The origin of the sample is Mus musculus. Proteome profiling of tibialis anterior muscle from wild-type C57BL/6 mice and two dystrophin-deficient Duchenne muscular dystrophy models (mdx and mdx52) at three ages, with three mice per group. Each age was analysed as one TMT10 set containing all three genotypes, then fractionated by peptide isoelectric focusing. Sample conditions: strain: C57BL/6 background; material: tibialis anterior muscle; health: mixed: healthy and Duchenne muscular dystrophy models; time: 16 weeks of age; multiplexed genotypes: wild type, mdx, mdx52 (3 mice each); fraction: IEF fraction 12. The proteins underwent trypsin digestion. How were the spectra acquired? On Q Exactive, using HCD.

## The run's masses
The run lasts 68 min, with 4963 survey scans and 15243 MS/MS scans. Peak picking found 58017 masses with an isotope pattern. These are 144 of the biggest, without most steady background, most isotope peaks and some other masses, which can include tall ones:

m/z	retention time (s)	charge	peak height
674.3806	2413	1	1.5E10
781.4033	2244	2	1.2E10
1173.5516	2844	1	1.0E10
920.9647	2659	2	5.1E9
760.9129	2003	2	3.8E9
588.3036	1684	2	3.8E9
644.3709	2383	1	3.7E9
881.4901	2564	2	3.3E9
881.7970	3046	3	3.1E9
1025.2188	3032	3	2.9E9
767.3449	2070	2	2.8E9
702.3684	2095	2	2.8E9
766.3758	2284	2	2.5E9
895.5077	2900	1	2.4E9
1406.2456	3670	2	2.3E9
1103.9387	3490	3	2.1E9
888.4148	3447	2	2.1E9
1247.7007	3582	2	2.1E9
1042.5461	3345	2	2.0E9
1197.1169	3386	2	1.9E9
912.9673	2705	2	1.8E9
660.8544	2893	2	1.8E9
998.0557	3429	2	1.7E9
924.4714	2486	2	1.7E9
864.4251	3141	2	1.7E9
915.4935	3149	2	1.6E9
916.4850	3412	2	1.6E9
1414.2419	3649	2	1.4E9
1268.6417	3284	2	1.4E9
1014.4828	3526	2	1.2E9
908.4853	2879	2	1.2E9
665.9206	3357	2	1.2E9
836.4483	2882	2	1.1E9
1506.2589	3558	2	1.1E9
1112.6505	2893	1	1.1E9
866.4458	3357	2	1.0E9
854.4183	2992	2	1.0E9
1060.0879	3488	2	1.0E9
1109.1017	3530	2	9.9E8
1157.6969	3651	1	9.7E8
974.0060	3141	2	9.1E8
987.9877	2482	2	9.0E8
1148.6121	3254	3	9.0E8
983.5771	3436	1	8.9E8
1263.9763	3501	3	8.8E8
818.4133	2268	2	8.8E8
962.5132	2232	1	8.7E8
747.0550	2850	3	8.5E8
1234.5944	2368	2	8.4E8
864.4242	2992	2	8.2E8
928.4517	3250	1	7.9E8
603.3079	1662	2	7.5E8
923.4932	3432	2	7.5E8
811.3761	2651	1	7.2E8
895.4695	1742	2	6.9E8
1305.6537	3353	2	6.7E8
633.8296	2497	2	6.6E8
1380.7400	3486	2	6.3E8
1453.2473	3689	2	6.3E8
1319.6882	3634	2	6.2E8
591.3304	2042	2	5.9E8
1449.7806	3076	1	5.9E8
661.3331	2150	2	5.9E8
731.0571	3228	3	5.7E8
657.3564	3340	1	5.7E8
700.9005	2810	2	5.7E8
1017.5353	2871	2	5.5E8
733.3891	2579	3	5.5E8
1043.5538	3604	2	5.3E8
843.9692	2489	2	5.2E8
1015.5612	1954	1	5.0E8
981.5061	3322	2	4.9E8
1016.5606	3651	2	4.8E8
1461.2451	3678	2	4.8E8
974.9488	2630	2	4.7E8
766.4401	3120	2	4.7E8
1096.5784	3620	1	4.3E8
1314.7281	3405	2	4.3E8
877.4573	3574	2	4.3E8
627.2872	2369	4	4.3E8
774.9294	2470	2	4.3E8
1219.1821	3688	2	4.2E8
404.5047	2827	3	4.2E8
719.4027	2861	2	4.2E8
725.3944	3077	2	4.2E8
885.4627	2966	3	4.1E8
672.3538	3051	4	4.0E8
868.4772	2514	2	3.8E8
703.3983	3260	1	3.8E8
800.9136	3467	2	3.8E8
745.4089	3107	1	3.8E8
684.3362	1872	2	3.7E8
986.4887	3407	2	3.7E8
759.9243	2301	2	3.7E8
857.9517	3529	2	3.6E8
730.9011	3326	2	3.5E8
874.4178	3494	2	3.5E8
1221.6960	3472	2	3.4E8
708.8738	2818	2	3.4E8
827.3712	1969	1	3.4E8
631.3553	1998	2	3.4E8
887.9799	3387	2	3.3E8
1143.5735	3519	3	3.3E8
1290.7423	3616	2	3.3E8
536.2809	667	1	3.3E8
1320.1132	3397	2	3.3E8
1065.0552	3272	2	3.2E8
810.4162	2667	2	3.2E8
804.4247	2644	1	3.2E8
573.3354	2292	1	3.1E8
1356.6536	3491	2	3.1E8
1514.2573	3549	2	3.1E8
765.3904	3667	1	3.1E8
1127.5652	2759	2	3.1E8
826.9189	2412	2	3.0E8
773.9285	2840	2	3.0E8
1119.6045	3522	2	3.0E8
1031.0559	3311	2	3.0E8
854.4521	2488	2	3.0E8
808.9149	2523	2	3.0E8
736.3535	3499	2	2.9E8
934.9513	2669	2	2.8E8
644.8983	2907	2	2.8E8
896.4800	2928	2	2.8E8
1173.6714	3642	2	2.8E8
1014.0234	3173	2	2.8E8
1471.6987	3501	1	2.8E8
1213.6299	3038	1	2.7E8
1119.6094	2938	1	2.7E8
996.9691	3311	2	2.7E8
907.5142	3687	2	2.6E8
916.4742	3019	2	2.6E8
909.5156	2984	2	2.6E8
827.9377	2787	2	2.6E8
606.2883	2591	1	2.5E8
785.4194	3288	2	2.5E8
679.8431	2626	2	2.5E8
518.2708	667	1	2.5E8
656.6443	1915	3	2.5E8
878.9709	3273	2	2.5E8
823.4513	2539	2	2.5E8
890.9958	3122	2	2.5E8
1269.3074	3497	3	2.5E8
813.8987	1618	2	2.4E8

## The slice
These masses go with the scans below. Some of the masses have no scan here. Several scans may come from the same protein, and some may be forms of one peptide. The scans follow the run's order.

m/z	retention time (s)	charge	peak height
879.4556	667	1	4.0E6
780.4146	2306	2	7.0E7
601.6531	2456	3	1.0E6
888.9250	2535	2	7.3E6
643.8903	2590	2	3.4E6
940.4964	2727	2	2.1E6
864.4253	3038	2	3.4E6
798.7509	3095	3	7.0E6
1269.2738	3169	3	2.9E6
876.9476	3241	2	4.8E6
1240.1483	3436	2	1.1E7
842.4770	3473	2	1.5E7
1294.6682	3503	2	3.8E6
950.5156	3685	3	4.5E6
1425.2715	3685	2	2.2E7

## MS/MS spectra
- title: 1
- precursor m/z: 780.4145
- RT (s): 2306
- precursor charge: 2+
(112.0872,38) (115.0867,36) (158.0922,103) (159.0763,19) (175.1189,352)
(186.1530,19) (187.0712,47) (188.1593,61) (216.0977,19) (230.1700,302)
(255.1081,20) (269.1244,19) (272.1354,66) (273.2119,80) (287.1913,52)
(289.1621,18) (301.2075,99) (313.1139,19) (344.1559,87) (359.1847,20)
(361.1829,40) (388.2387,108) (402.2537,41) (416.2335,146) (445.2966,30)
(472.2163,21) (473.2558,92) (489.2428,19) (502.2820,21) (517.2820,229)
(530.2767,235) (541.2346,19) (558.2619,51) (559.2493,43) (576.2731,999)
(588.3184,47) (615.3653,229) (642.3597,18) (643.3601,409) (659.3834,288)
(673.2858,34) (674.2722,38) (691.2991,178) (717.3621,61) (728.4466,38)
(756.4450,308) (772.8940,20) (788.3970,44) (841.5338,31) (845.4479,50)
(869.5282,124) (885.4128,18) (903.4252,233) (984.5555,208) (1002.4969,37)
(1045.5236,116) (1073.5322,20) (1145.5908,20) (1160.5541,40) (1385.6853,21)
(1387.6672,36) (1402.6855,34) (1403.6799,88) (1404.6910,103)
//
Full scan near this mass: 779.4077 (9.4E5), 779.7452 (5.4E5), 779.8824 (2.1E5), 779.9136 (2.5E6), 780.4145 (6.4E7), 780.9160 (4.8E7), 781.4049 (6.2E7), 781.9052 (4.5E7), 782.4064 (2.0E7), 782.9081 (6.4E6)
Assigned peaks:
112.0872	immonium R-NH3
158.0922	y1-NH3
159.0763	int. EG-CO
175.1189	y1
187.0712	int. EG
216.0977	int. SQ
230.1700	tag ion
287.1913	b1
344.1559	y3-NH3
361.1829	y3
388.2387	a2
416.2335	b2
472.2163	y4-NH3
473.2558	b3
489.2428	y4
502.2820	a4
530.2767	b4
558.2619	y5-H2O
559.2493	y5-NH3
576.2731	y5
615.3653	a5
643.3601	b5
673.2858	y6-H2O
674.2722	y6-NH3
691.2991	y6
728.4466	a6
756.4450	b6
841.5338	a7
869.5282	b7
984.5555	b8
Leading candidate: (+229.16)-GEGGILIN(+0.98)SQGER
Match probability: 99%
From: Succinate dehydrogenase [ubiquinone] flavoprotein subunit, mitochondrial (Sdha, Q8K2B3)

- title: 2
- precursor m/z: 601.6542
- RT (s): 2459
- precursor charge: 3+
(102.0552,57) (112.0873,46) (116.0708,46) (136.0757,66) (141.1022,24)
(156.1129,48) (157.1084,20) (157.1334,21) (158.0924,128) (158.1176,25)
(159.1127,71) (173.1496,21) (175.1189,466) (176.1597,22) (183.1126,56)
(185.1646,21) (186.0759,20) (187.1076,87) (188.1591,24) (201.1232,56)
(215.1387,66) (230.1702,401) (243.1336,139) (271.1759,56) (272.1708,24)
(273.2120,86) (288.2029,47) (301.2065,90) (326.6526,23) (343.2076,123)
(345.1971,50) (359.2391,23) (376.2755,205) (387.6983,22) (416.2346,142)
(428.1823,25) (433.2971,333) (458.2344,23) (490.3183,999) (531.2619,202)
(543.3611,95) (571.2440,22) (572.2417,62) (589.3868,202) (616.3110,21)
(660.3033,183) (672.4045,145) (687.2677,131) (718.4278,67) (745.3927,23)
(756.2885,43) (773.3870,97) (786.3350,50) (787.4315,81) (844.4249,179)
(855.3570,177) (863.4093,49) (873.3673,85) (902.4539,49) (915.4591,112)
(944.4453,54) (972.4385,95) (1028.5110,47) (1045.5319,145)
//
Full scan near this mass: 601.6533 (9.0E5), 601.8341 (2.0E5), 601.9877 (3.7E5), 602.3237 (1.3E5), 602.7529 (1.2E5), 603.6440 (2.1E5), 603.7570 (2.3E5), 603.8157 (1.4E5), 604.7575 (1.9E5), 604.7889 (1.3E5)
Assigned peaks:
102.0552	immonium E
112.0873	immonium R-NH3
230.1702	tag ion
376.2755	y1
428.1823	b8-H2O++
433.2971	y2
490.3183	y3
572.2417	b5
589.3868	y4
687.2677	b6
718.4278	y5
786.3350	b7
855.3570	b8-H2O
873.3673	b8
944.4453	a9
972.4385	b9
Leading candidate: DDRGQDVSVLEVGGK(+229.16)
Match probability: 99%
From: Myomesin 2 (Myom2, Q14BI5)

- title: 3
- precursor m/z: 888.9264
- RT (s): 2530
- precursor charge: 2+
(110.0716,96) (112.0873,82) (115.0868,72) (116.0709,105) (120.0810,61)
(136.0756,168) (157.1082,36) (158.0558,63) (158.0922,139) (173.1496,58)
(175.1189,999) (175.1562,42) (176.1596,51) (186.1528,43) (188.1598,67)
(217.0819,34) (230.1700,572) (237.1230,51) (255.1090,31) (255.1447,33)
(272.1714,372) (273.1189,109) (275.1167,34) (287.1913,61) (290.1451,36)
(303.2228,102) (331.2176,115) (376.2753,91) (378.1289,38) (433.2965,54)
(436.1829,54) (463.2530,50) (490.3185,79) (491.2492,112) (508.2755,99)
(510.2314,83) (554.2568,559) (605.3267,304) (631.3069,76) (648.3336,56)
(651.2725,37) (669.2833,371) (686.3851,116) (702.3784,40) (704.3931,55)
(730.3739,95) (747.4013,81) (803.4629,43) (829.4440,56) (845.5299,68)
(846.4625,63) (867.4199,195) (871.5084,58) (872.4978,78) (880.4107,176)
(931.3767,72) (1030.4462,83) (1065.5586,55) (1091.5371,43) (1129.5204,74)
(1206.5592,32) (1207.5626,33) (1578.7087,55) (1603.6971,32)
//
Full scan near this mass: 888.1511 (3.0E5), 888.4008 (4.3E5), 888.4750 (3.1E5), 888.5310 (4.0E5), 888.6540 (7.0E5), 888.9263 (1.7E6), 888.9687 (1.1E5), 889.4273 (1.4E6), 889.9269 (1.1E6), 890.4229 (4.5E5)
Assigned peaks:
112.0873	immonium R-NH3
120.0810	immonium F
136.0756	immonium Y
157.1082	y1-H2O
158.0922	y1-NH3
175.1189	y1
217.0819	int. DT
230.1700	tag ion
273.1189	y2-NH3
290.1451	y2
303.2228	a1
331.2176	b1
378.1289	int. FDD
436.1829	y3-NH3
463.2530	a2
491.2492	b2
554.2568	y4
631.3069	b3-NH3
648.3336	b3
651.2725	y5-H2O
669.2833	y5
730.3739	b4-NH3
747.4013	b4
829.4440	b5-NH3
846.4625	b5
880.4107	p-NH3++
931.3767	y7
1030.4462	y8
1091.5371	b7-NH3
1129.5204	y9
1206.5592	b8-NH3
1207.5626	b8-NH3 iso1
Leading candidate: (+229.16)-TC(+57.02)R(+0.98)VVFDDTYDR
Match probability: 80%
From: Carbonic anhydrase 3 (Ca3, P16015), if the peptide is right

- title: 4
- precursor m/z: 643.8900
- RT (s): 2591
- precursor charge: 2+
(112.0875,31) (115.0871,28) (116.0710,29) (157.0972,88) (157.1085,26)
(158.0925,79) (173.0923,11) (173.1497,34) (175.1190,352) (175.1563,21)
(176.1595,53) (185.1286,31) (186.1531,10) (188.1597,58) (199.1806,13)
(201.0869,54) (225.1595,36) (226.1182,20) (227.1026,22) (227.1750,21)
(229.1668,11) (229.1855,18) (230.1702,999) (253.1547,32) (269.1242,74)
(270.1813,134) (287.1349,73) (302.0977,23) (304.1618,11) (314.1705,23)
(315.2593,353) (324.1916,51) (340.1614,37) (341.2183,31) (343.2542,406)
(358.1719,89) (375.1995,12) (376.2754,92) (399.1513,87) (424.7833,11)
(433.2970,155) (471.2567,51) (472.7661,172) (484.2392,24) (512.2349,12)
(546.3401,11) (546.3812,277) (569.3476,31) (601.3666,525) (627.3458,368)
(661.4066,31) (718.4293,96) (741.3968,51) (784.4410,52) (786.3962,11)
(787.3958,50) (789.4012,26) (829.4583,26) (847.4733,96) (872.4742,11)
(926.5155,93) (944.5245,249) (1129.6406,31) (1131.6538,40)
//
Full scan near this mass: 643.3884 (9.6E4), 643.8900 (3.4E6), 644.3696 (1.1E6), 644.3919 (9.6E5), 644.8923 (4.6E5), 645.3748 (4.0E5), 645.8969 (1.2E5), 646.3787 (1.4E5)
Assigned peaks:
230.1702	tag ion
302.0977	int. EGD
315.2593	a1
343.2542	b1
376.2754	y1
399.1513	int. PEGD
433.2970	y2
472.7661	y7++
512.2349	int. PEGDL
546.3812	y3
569.3476	b3
661.4066	y4
718.4293	y5
741.3968	b5
829.4583	y6-H2O
847.4733	y6
926.5155	y7-H2O
944.5245	y7
Leading candidate: (+229.16)-LPEGDLGK(+229.16)
Match probability: 99%
From: Eukaryotic translation initiation factor 5A-1 (Eif5a, P63242)

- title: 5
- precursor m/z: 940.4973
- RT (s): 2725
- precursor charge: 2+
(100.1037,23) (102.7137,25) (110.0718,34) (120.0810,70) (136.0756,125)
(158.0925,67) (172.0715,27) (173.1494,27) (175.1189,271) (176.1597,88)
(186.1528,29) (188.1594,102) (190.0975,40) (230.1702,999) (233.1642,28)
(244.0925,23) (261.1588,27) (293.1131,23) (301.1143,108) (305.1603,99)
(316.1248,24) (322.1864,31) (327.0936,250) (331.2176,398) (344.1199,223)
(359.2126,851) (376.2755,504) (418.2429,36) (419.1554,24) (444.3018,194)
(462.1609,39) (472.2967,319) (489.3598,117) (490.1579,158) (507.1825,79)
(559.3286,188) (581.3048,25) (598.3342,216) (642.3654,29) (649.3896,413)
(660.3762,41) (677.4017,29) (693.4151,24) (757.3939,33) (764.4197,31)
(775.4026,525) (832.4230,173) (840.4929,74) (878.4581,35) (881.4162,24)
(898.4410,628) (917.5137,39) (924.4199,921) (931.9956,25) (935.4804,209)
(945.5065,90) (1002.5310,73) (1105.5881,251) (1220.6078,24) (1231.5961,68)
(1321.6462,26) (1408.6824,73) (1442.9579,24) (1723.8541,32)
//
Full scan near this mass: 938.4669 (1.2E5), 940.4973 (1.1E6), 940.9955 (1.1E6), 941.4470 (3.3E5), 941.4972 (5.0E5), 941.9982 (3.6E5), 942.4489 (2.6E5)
Assigned peaks:
172.0715	int. GGG
230.1702	tag ion
331.2176	a1
359.2126	b1
376.2755	y1
444.3018	a2
472.2967	b2
489.3598	y2
559.3286	b3
642.3654	b4-H2O
649.3896	y3
660.3762	b4
757.3939	b5-H2O
764.4197	y4
775.4026	b5
832.4230	b6
878.4581	y6
917.5137	a7
935.4804	y7
945.5065	b7
1002.5310	b8
1105.5881	y9
1220.6078	y10
1231.5961	b11
1408.6824	y12
Leading candidate: (+229.16)-EISTDGLGGGDC(+57.02)LK(+229.16)
Match probability: 99%
From: 1-acyl-sn-glycerol-3-phosphate acyltransferase alpha (Agpat1, O35083)

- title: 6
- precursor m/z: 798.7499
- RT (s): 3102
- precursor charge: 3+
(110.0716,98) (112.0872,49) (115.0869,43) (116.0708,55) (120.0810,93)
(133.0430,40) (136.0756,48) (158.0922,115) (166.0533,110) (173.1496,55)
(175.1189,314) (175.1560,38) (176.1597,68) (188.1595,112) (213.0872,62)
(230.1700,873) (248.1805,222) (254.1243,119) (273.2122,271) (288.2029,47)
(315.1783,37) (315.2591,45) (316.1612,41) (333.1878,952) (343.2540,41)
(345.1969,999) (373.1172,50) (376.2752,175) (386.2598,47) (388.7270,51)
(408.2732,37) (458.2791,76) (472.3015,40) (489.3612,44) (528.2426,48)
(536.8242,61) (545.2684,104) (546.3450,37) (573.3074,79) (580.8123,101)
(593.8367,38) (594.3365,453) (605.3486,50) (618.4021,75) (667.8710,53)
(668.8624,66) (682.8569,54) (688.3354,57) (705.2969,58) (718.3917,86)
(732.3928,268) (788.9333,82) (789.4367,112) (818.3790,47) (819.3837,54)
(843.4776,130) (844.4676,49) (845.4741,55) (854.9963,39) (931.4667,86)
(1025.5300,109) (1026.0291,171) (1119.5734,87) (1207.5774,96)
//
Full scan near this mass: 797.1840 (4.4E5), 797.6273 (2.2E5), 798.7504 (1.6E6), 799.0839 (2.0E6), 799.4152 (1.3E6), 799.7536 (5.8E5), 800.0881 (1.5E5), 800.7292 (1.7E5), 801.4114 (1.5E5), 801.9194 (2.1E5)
Assigned peaks:
112.0872	immonium R-NH3
120.0810	immonium F
133.0430	immonium C(cam)
158.0922	y1-NH3
175.1189	y1
213.0872	int. PD
230.1700	tag ion
315.1783	y3-H2O
316.1612	y3-NH3
333.1878	y3
345.1969	b1
373.1172	int. C(+57.02)PD
408.2732	b3++
458.2791	b2
472.3015	b4++
528.2426	y5-NH3
536.8242	b5++
545.2684	y5
594.3365	b6++
667.8710	b7++
705.2969	y6
732.3928	b8++
788.9333	b9++
789.4367	b9++ iso1
818.3790	y7
845.4741	b10++
931.4667	y8
1025.5300	y15++
1026.0291	y15++ iso1
1207.5774	y10
Leading candidate: (+229.16)-N(+0.98)LK(+229.16)QEDFELLC(+57.02)PDGTR
Match probability: 99%
From: Serotransferrin (Tf, Q921I1)

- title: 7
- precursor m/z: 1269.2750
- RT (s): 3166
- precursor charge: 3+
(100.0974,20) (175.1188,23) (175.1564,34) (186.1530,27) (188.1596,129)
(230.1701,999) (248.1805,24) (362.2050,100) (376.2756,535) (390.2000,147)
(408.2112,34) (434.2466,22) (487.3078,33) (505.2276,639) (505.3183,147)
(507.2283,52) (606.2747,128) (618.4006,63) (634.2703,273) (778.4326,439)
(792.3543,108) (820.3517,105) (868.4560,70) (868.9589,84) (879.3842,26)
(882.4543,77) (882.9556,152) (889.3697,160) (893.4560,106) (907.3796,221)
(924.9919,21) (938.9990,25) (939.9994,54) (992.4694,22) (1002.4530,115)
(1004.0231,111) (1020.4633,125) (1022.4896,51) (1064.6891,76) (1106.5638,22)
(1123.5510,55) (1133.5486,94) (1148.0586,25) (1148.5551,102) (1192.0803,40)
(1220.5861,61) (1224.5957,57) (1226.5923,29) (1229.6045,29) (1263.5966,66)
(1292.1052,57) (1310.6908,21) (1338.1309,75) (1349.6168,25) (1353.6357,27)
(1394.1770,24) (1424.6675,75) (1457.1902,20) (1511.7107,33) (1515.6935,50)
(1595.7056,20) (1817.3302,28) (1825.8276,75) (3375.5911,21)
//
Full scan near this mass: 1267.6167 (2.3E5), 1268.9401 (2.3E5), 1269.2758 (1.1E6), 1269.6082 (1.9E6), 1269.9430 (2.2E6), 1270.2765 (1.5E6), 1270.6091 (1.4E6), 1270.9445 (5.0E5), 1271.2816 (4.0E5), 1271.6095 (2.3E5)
Assigned peaks:
230.1701	tag ion
362.2050	a1
376.2756	y1
390.2000	b1
487.3078	y2-H2O
505.2276	b2
505.3183	y2
606.2747	a3
618.4006	y3
634.2703	b3
778.4326	y4
792.3543	a4
820.3517	b4
879.3842	a5
882.4543	b11++
882.9556	b11++ iso1
889.3697	b5-H2O
893.4560	y5
907.3796	b5
938.9990	b12++
992.4694	a6
1002.4530	b6-H2O
1020.4633	b6
1123.5510	y7
1133.5486	b7
1148.0586	b15++
1192.0803	y16-NH3++
1220.5861	b8
1224.5957	y8
1263.5966	p-NH3+++
1349.6168	b9
1353.6357	y9
1424.6675	y10
1457.1902	b21++
1511.7107	y11
Leading candidate: (+229.16)-C(+57.02)DEWSIISEGK(+229.16)IEC(+57.02)ESAETTEDC(+57.02)IEK(+229.16)
Match probability: 99%
From: Serotransferrin (Tf, Q921I1)

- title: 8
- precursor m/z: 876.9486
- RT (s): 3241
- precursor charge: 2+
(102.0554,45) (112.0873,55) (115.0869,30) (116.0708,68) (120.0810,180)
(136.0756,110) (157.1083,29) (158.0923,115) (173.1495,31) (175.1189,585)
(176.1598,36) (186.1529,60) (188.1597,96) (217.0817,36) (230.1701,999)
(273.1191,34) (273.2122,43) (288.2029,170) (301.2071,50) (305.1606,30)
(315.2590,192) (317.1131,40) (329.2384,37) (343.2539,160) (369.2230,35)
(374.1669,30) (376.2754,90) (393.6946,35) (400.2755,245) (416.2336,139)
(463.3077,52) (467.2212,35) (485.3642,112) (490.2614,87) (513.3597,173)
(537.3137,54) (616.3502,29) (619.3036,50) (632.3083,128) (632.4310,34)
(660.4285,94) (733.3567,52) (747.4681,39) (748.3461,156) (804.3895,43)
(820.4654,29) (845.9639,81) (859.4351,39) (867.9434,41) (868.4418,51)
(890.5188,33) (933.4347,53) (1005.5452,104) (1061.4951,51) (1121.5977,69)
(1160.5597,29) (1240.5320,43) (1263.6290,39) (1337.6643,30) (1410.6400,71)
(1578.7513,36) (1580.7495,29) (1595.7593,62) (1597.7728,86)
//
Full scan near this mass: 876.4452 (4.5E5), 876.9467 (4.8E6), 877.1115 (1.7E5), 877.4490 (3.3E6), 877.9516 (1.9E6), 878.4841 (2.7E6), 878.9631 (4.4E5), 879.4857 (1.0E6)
Assigned peaks:
102.0554	immonium E
112.0873	immonium R-NH3
120.0810	immonium F
157.1083	y1-H2O
158.0923	y1-NH3
175.1189	y1
230.1701	tag ion
273.2122	a1
301.2071	b1
305.1606	y2-NH3
416.2336	b2
632.3083	b4
733.3567	b5
804.3895	b6
820.4654	y7
867.9434	p-H2O++
868.4418	p-NH3++
933.4347	b7
1061.4951	b8
1121.5977	y10
1160.5597	b9
1337.6643	y12
Leading candidate: (+229.16)-ADTDTAEQVIASFR
Match probability: 99%
From: Alpha-actinin-2 (Actn2, Q9JI91)

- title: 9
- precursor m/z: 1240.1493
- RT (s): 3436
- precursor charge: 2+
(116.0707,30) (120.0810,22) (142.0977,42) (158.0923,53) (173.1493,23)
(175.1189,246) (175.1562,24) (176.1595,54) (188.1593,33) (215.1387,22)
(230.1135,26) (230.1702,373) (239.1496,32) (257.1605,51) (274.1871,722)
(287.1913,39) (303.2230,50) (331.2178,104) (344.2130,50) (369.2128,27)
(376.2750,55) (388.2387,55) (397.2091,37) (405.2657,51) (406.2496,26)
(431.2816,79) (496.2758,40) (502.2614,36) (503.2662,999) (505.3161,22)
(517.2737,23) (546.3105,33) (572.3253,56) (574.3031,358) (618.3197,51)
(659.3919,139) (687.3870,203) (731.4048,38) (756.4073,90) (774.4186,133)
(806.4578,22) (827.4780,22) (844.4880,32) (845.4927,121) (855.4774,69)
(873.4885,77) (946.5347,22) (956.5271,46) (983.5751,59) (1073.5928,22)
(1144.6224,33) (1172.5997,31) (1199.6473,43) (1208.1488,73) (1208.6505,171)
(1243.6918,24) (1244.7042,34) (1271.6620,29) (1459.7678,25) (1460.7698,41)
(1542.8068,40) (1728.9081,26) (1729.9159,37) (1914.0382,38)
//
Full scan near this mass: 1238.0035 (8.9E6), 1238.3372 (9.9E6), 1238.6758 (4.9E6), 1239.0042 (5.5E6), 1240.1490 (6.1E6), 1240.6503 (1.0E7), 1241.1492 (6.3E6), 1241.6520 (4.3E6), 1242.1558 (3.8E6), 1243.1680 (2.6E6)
Assigned peaks:
158.0923	y1-NH3
175.1189	y1
215.1387	int. TL
230.1135	int. QT
230.1702	tag ion
257.1605	y2-NH3
274.1871	y2
303.2230	a1
331.2178	b1
388.2387	b2
503.2662	b3
517.2737	y4
546.3105	a4
574.3031	b4
618.3197	y5
659.3919	a5
687.3870	b5
731.4048	y6
756.4073	b6-H2O
774.4186	b6
844.4880	y7
845.4927	a7
855.4774	b7-H2O
873.4885	b7
956.5271	b8-CH4SO
1073.5928	y9
1144.6224	y10
1172.5997	b10-CH4SO
1208.1488	p-CH4SO++
1208.6505	p-CH4SO++ iso1
1243.6918	y11
1244.7042	y11 iso1
1271.6620	b11-CH4SO
1459.7678	y13
1460.7698	y13 iso1
1542.8068	y14-CH4SO
1728.9081	y16-CH4SO
1729.9159	y16-CH4SO iso1
Leading candidate: (+229.16)-TGDAISVM(+15.99)SEVAQTLLTQDVR
Match probability: 99%
From: 1-acyl-sn-glycerol-3-phosphate acyltransferase alpha (Agpat1, O35083)

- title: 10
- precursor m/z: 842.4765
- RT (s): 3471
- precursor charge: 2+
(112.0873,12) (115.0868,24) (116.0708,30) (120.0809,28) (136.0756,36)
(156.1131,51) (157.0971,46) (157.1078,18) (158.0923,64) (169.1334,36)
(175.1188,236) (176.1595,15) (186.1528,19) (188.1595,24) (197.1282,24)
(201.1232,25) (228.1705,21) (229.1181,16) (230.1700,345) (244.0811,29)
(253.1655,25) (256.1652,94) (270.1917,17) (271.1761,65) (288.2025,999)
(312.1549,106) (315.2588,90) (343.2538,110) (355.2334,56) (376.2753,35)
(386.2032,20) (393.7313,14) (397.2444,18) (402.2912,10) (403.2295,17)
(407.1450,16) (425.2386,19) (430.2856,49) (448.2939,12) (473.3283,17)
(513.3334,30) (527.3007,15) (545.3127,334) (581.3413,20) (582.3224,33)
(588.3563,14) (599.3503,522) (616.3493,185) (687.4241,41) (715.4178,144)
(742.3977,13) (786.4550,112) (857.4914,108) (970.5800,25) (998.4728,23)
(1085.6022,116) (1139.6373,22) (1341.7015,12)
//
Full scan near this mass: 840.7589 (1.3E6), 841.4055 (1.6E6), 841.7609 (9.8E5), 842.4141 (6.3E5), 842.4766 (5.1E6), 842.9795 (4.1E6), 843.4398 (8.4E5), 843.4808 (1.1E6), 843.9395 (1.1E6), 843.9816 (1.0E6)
Assigned peaks:
112.0873	immonium R-NH3
157.1078	y1-H2O
158.0923	y1-NH3
169.1334	int. PV-CO
175.1188	y1
197.1282	int. PV
201.1232	int. LD-CO
229.1181	int. LD
230.1700	tag ion
256.1652	int. AAL
270.1917	y2-H2O
271.1761	y2-NH3
288.2025	y2
312.1549	int. DPV
315.2588	a1
343.2538	b1
355.2334	int. VAAL
386.2032	y3-NH3
402.2912	a2
403.2295	y3
425.2386	int. LDPV
430.2856	b2
527.3007	b3-H2O
545.3127	b3
581.3413	y5-H2O
582.3224	y5-NH3
588.3563	a4
599.3503	y5
616.3493	b4
687.4241	a5
715.4178	b5
786.4550	b6
857.4914	b7
970.5800	b8
1085.6022	b9
1139.6373	y11
1341.7015	y13
Leading candidate: (+229.16)-ISDAVAALDPVDLR
Match probability: 99%
From: Myomesin 2 (Myom2, Q14BI5)

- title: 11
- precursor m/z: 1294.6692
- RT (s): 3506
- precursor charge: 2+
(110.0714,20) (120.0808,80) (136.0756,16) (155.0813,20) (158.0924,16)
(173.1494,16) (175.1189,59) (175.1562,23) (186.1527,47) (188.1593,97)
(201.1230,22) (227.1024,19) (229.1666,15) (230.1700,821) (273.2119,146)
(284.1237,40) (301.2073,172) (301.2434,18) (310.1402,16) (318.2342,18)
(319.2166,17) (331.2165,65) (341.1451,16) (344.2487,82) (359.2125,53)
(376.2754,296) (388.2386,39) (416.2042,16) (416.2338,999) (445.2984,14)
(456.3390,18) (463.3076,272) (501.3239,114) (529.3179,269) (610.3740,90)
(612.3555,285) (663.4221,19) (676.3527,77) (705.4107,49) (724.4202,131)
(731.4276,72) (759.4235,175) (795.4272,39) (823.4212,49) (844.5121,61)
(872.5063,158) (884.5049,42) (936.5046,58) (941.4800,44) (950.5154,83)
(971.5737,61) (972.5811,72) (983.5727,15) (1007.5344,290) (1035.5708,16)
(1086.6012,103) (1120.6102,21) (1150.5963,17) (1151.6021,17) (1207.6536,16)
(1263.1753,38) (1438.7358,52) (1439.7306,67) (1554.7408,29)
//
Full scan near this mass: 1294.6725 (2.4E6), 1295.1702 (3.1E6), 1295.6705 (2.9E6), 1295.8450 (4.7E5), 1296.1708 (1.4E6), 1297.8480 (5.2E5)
Assigned peaks:
120.0808	immonium F
155.0813	int. GP
201.1230	int. SI
227.1024	int. PE
230.1700	tag ion
273.2119	a1
284.1237	int. GPE
301.2073	b1
341.1451	int. PEN
376.2754	y1
388.2386	a2
416.2338	b2
445.2984	y2-H2O
463.3076	y2
501.3239	a3
529.3179	b3
610.3740	y3
612.3555	b4-CH4SO
676.3527	b4
724.4202	y4
759.4235	b5-CH4SO
795.4272	a5
823.4212	b5
872.5063	b6-CH4SO
936.5046	b6
950.5154	y6
971.5737	b7-CH4SO
972.5811	b7-CH4SO iso1
1007.5344	y7
1035.5708	b7
1086.6012	b8-CH4SO
1120.6102	y8
1150.5963	b8
1151.6021	b8 iso1
1207.6536	y9
1438.7358	y12
1439.7306	y12 iso1
Leading candidate: (+229.16)-ADIM(+15.99)FLVDSSGSIGPENFSK(+229.16)
Match probability: 99%
From: Collagen alpha-6(VI) chain (Col6a6, Q8C6K9)

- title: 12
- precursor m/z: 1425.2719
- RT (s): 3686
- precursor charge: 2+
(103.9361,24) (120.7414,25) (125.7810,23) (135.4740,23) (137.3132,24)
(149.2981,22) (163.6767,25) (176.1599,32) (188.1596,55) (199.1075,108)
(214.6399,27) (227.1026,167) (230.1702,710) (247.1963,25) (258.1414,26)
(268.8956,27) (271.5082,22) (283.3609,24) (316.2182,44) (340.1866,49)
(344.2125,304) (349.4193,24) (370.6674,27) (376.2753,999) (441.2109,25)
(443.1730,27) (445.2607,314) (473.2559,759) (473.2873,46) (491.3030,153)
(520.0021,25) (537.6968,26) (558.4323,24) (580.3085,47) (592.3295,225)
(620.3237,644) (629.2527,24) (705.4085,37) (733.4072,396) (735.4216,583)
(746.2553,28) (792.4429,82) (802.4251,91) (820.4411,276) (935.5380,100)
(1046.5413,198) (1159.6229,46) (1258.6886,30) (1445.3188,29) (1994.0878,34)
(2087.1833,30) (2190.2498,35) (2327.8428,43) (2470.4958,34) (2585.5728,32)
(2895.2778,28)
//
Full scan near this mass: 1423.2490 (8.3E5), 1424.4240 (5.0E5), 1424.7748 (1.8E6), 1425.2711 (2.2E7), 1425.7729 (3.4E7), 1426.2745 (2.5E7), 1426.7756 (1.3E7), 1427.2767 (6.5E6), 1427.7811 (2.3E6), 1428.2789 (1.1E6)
Assigned peaks:
199.1075	int. PE-CO
227.1026	int. PE
230.1702	tag ion
316.2182	a1
340.1866	int. PEL
344.2125	b1
376.2753	y1
445.2607	a2
473.2559	b2
473.2873	y2-H2O
491.3030	y2
592.3295	a3
620.3237	b3
705.4085	a4
733.4072	b4
735.4216	y4
792.4429	a5
802.4251	b5-H2O
820.4411	b5
935.5380	y6
1046.5413	b7
1159.6229	b8
1258.6886	b9
Leading candidate: (+229.16)-NEFLSPELVAAASAVADSLPFDK(+229.16)
Match probability: 99%
From: Small ribosomal subunit protein mS31 (Mrps31, Q61733)

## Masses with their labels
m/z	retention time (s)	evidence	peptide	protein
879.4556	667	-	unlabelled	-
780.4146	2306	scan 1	(+229.16)-GEGGILIN(+0.98)SQGER	Sdha
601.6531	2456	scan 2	DDRGQDVSVLEVGGK(+229.16)	Myom2
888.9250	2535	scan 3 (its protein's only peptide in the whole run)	(+229.16)-TC(+57.02)R(+0.98)VVFDDTYDR (uncertain)	Ca3, if the peptide is right (rests on one peptide)
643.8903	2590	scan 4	(+229.16)-LPEGDLGK(+229.16)	Eif5a
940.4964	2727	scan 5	(+229.16)-EISTDGLGGGDC(+57.02)LK(+229.16)	Agpat1
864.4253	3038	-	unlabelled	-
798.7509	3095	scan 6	(+229.16)-N(+0.98)LK(+229.16)QEDFELLC(+57.02)PDGTR	Tf
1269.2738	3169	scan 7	(+229.16)-C(+57.02)DEWSIISEGK(+229.16)IEC(+57.02)ESAETTEDC(+57.02)IEK(+229.16)	Tf
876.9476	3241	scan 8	(+229.16)-ADTDTAEQVIASFR	Actn2
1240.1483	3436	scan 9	(+229.16)-TGDAISVM(+15.99)SEVAQTLLTQDVR	Agpat1
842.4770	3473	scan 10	(+229.16)-ISDAVAALDPVDLR	Myom2
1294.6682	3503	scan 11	(+229.16)-ADIM(+15.99)FLVDSSGSIGPENFSK(+229.16)	Col6a6
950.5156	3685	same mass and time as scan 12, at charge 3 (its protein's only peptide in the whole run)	(+229.16)-NEFLSPELVAAASAVADSLPFDK(+229.16)	Mrps31 (rests on one peptide)
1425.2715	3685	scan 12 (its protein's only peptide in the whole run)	(+229.16)-NEFLSPELVAAASAVADSLPFDK(+229.16)	Mrps31 (rests on one peptide)

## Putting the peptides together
- Scans 2 and 10: 2 peptides of Myomesin 2 (Myom2, Q14BI5). These scans cover residues 471-484 and 1204-1218 of its 1463 residues.
- Scans 5 and 9: 2 peptides of 1-acyl-sn-glycerol-3-phosphate acyltransferase alpha (Agpat1, O35083). These scans cover residues 149-169 and 262-275 of its 285 residues.
- Scans 6 and 7: 2 peptides of Serotransferrin (Tf, Q921I1). These scans cover residues 373-398 and 573-588 of its 697 residues.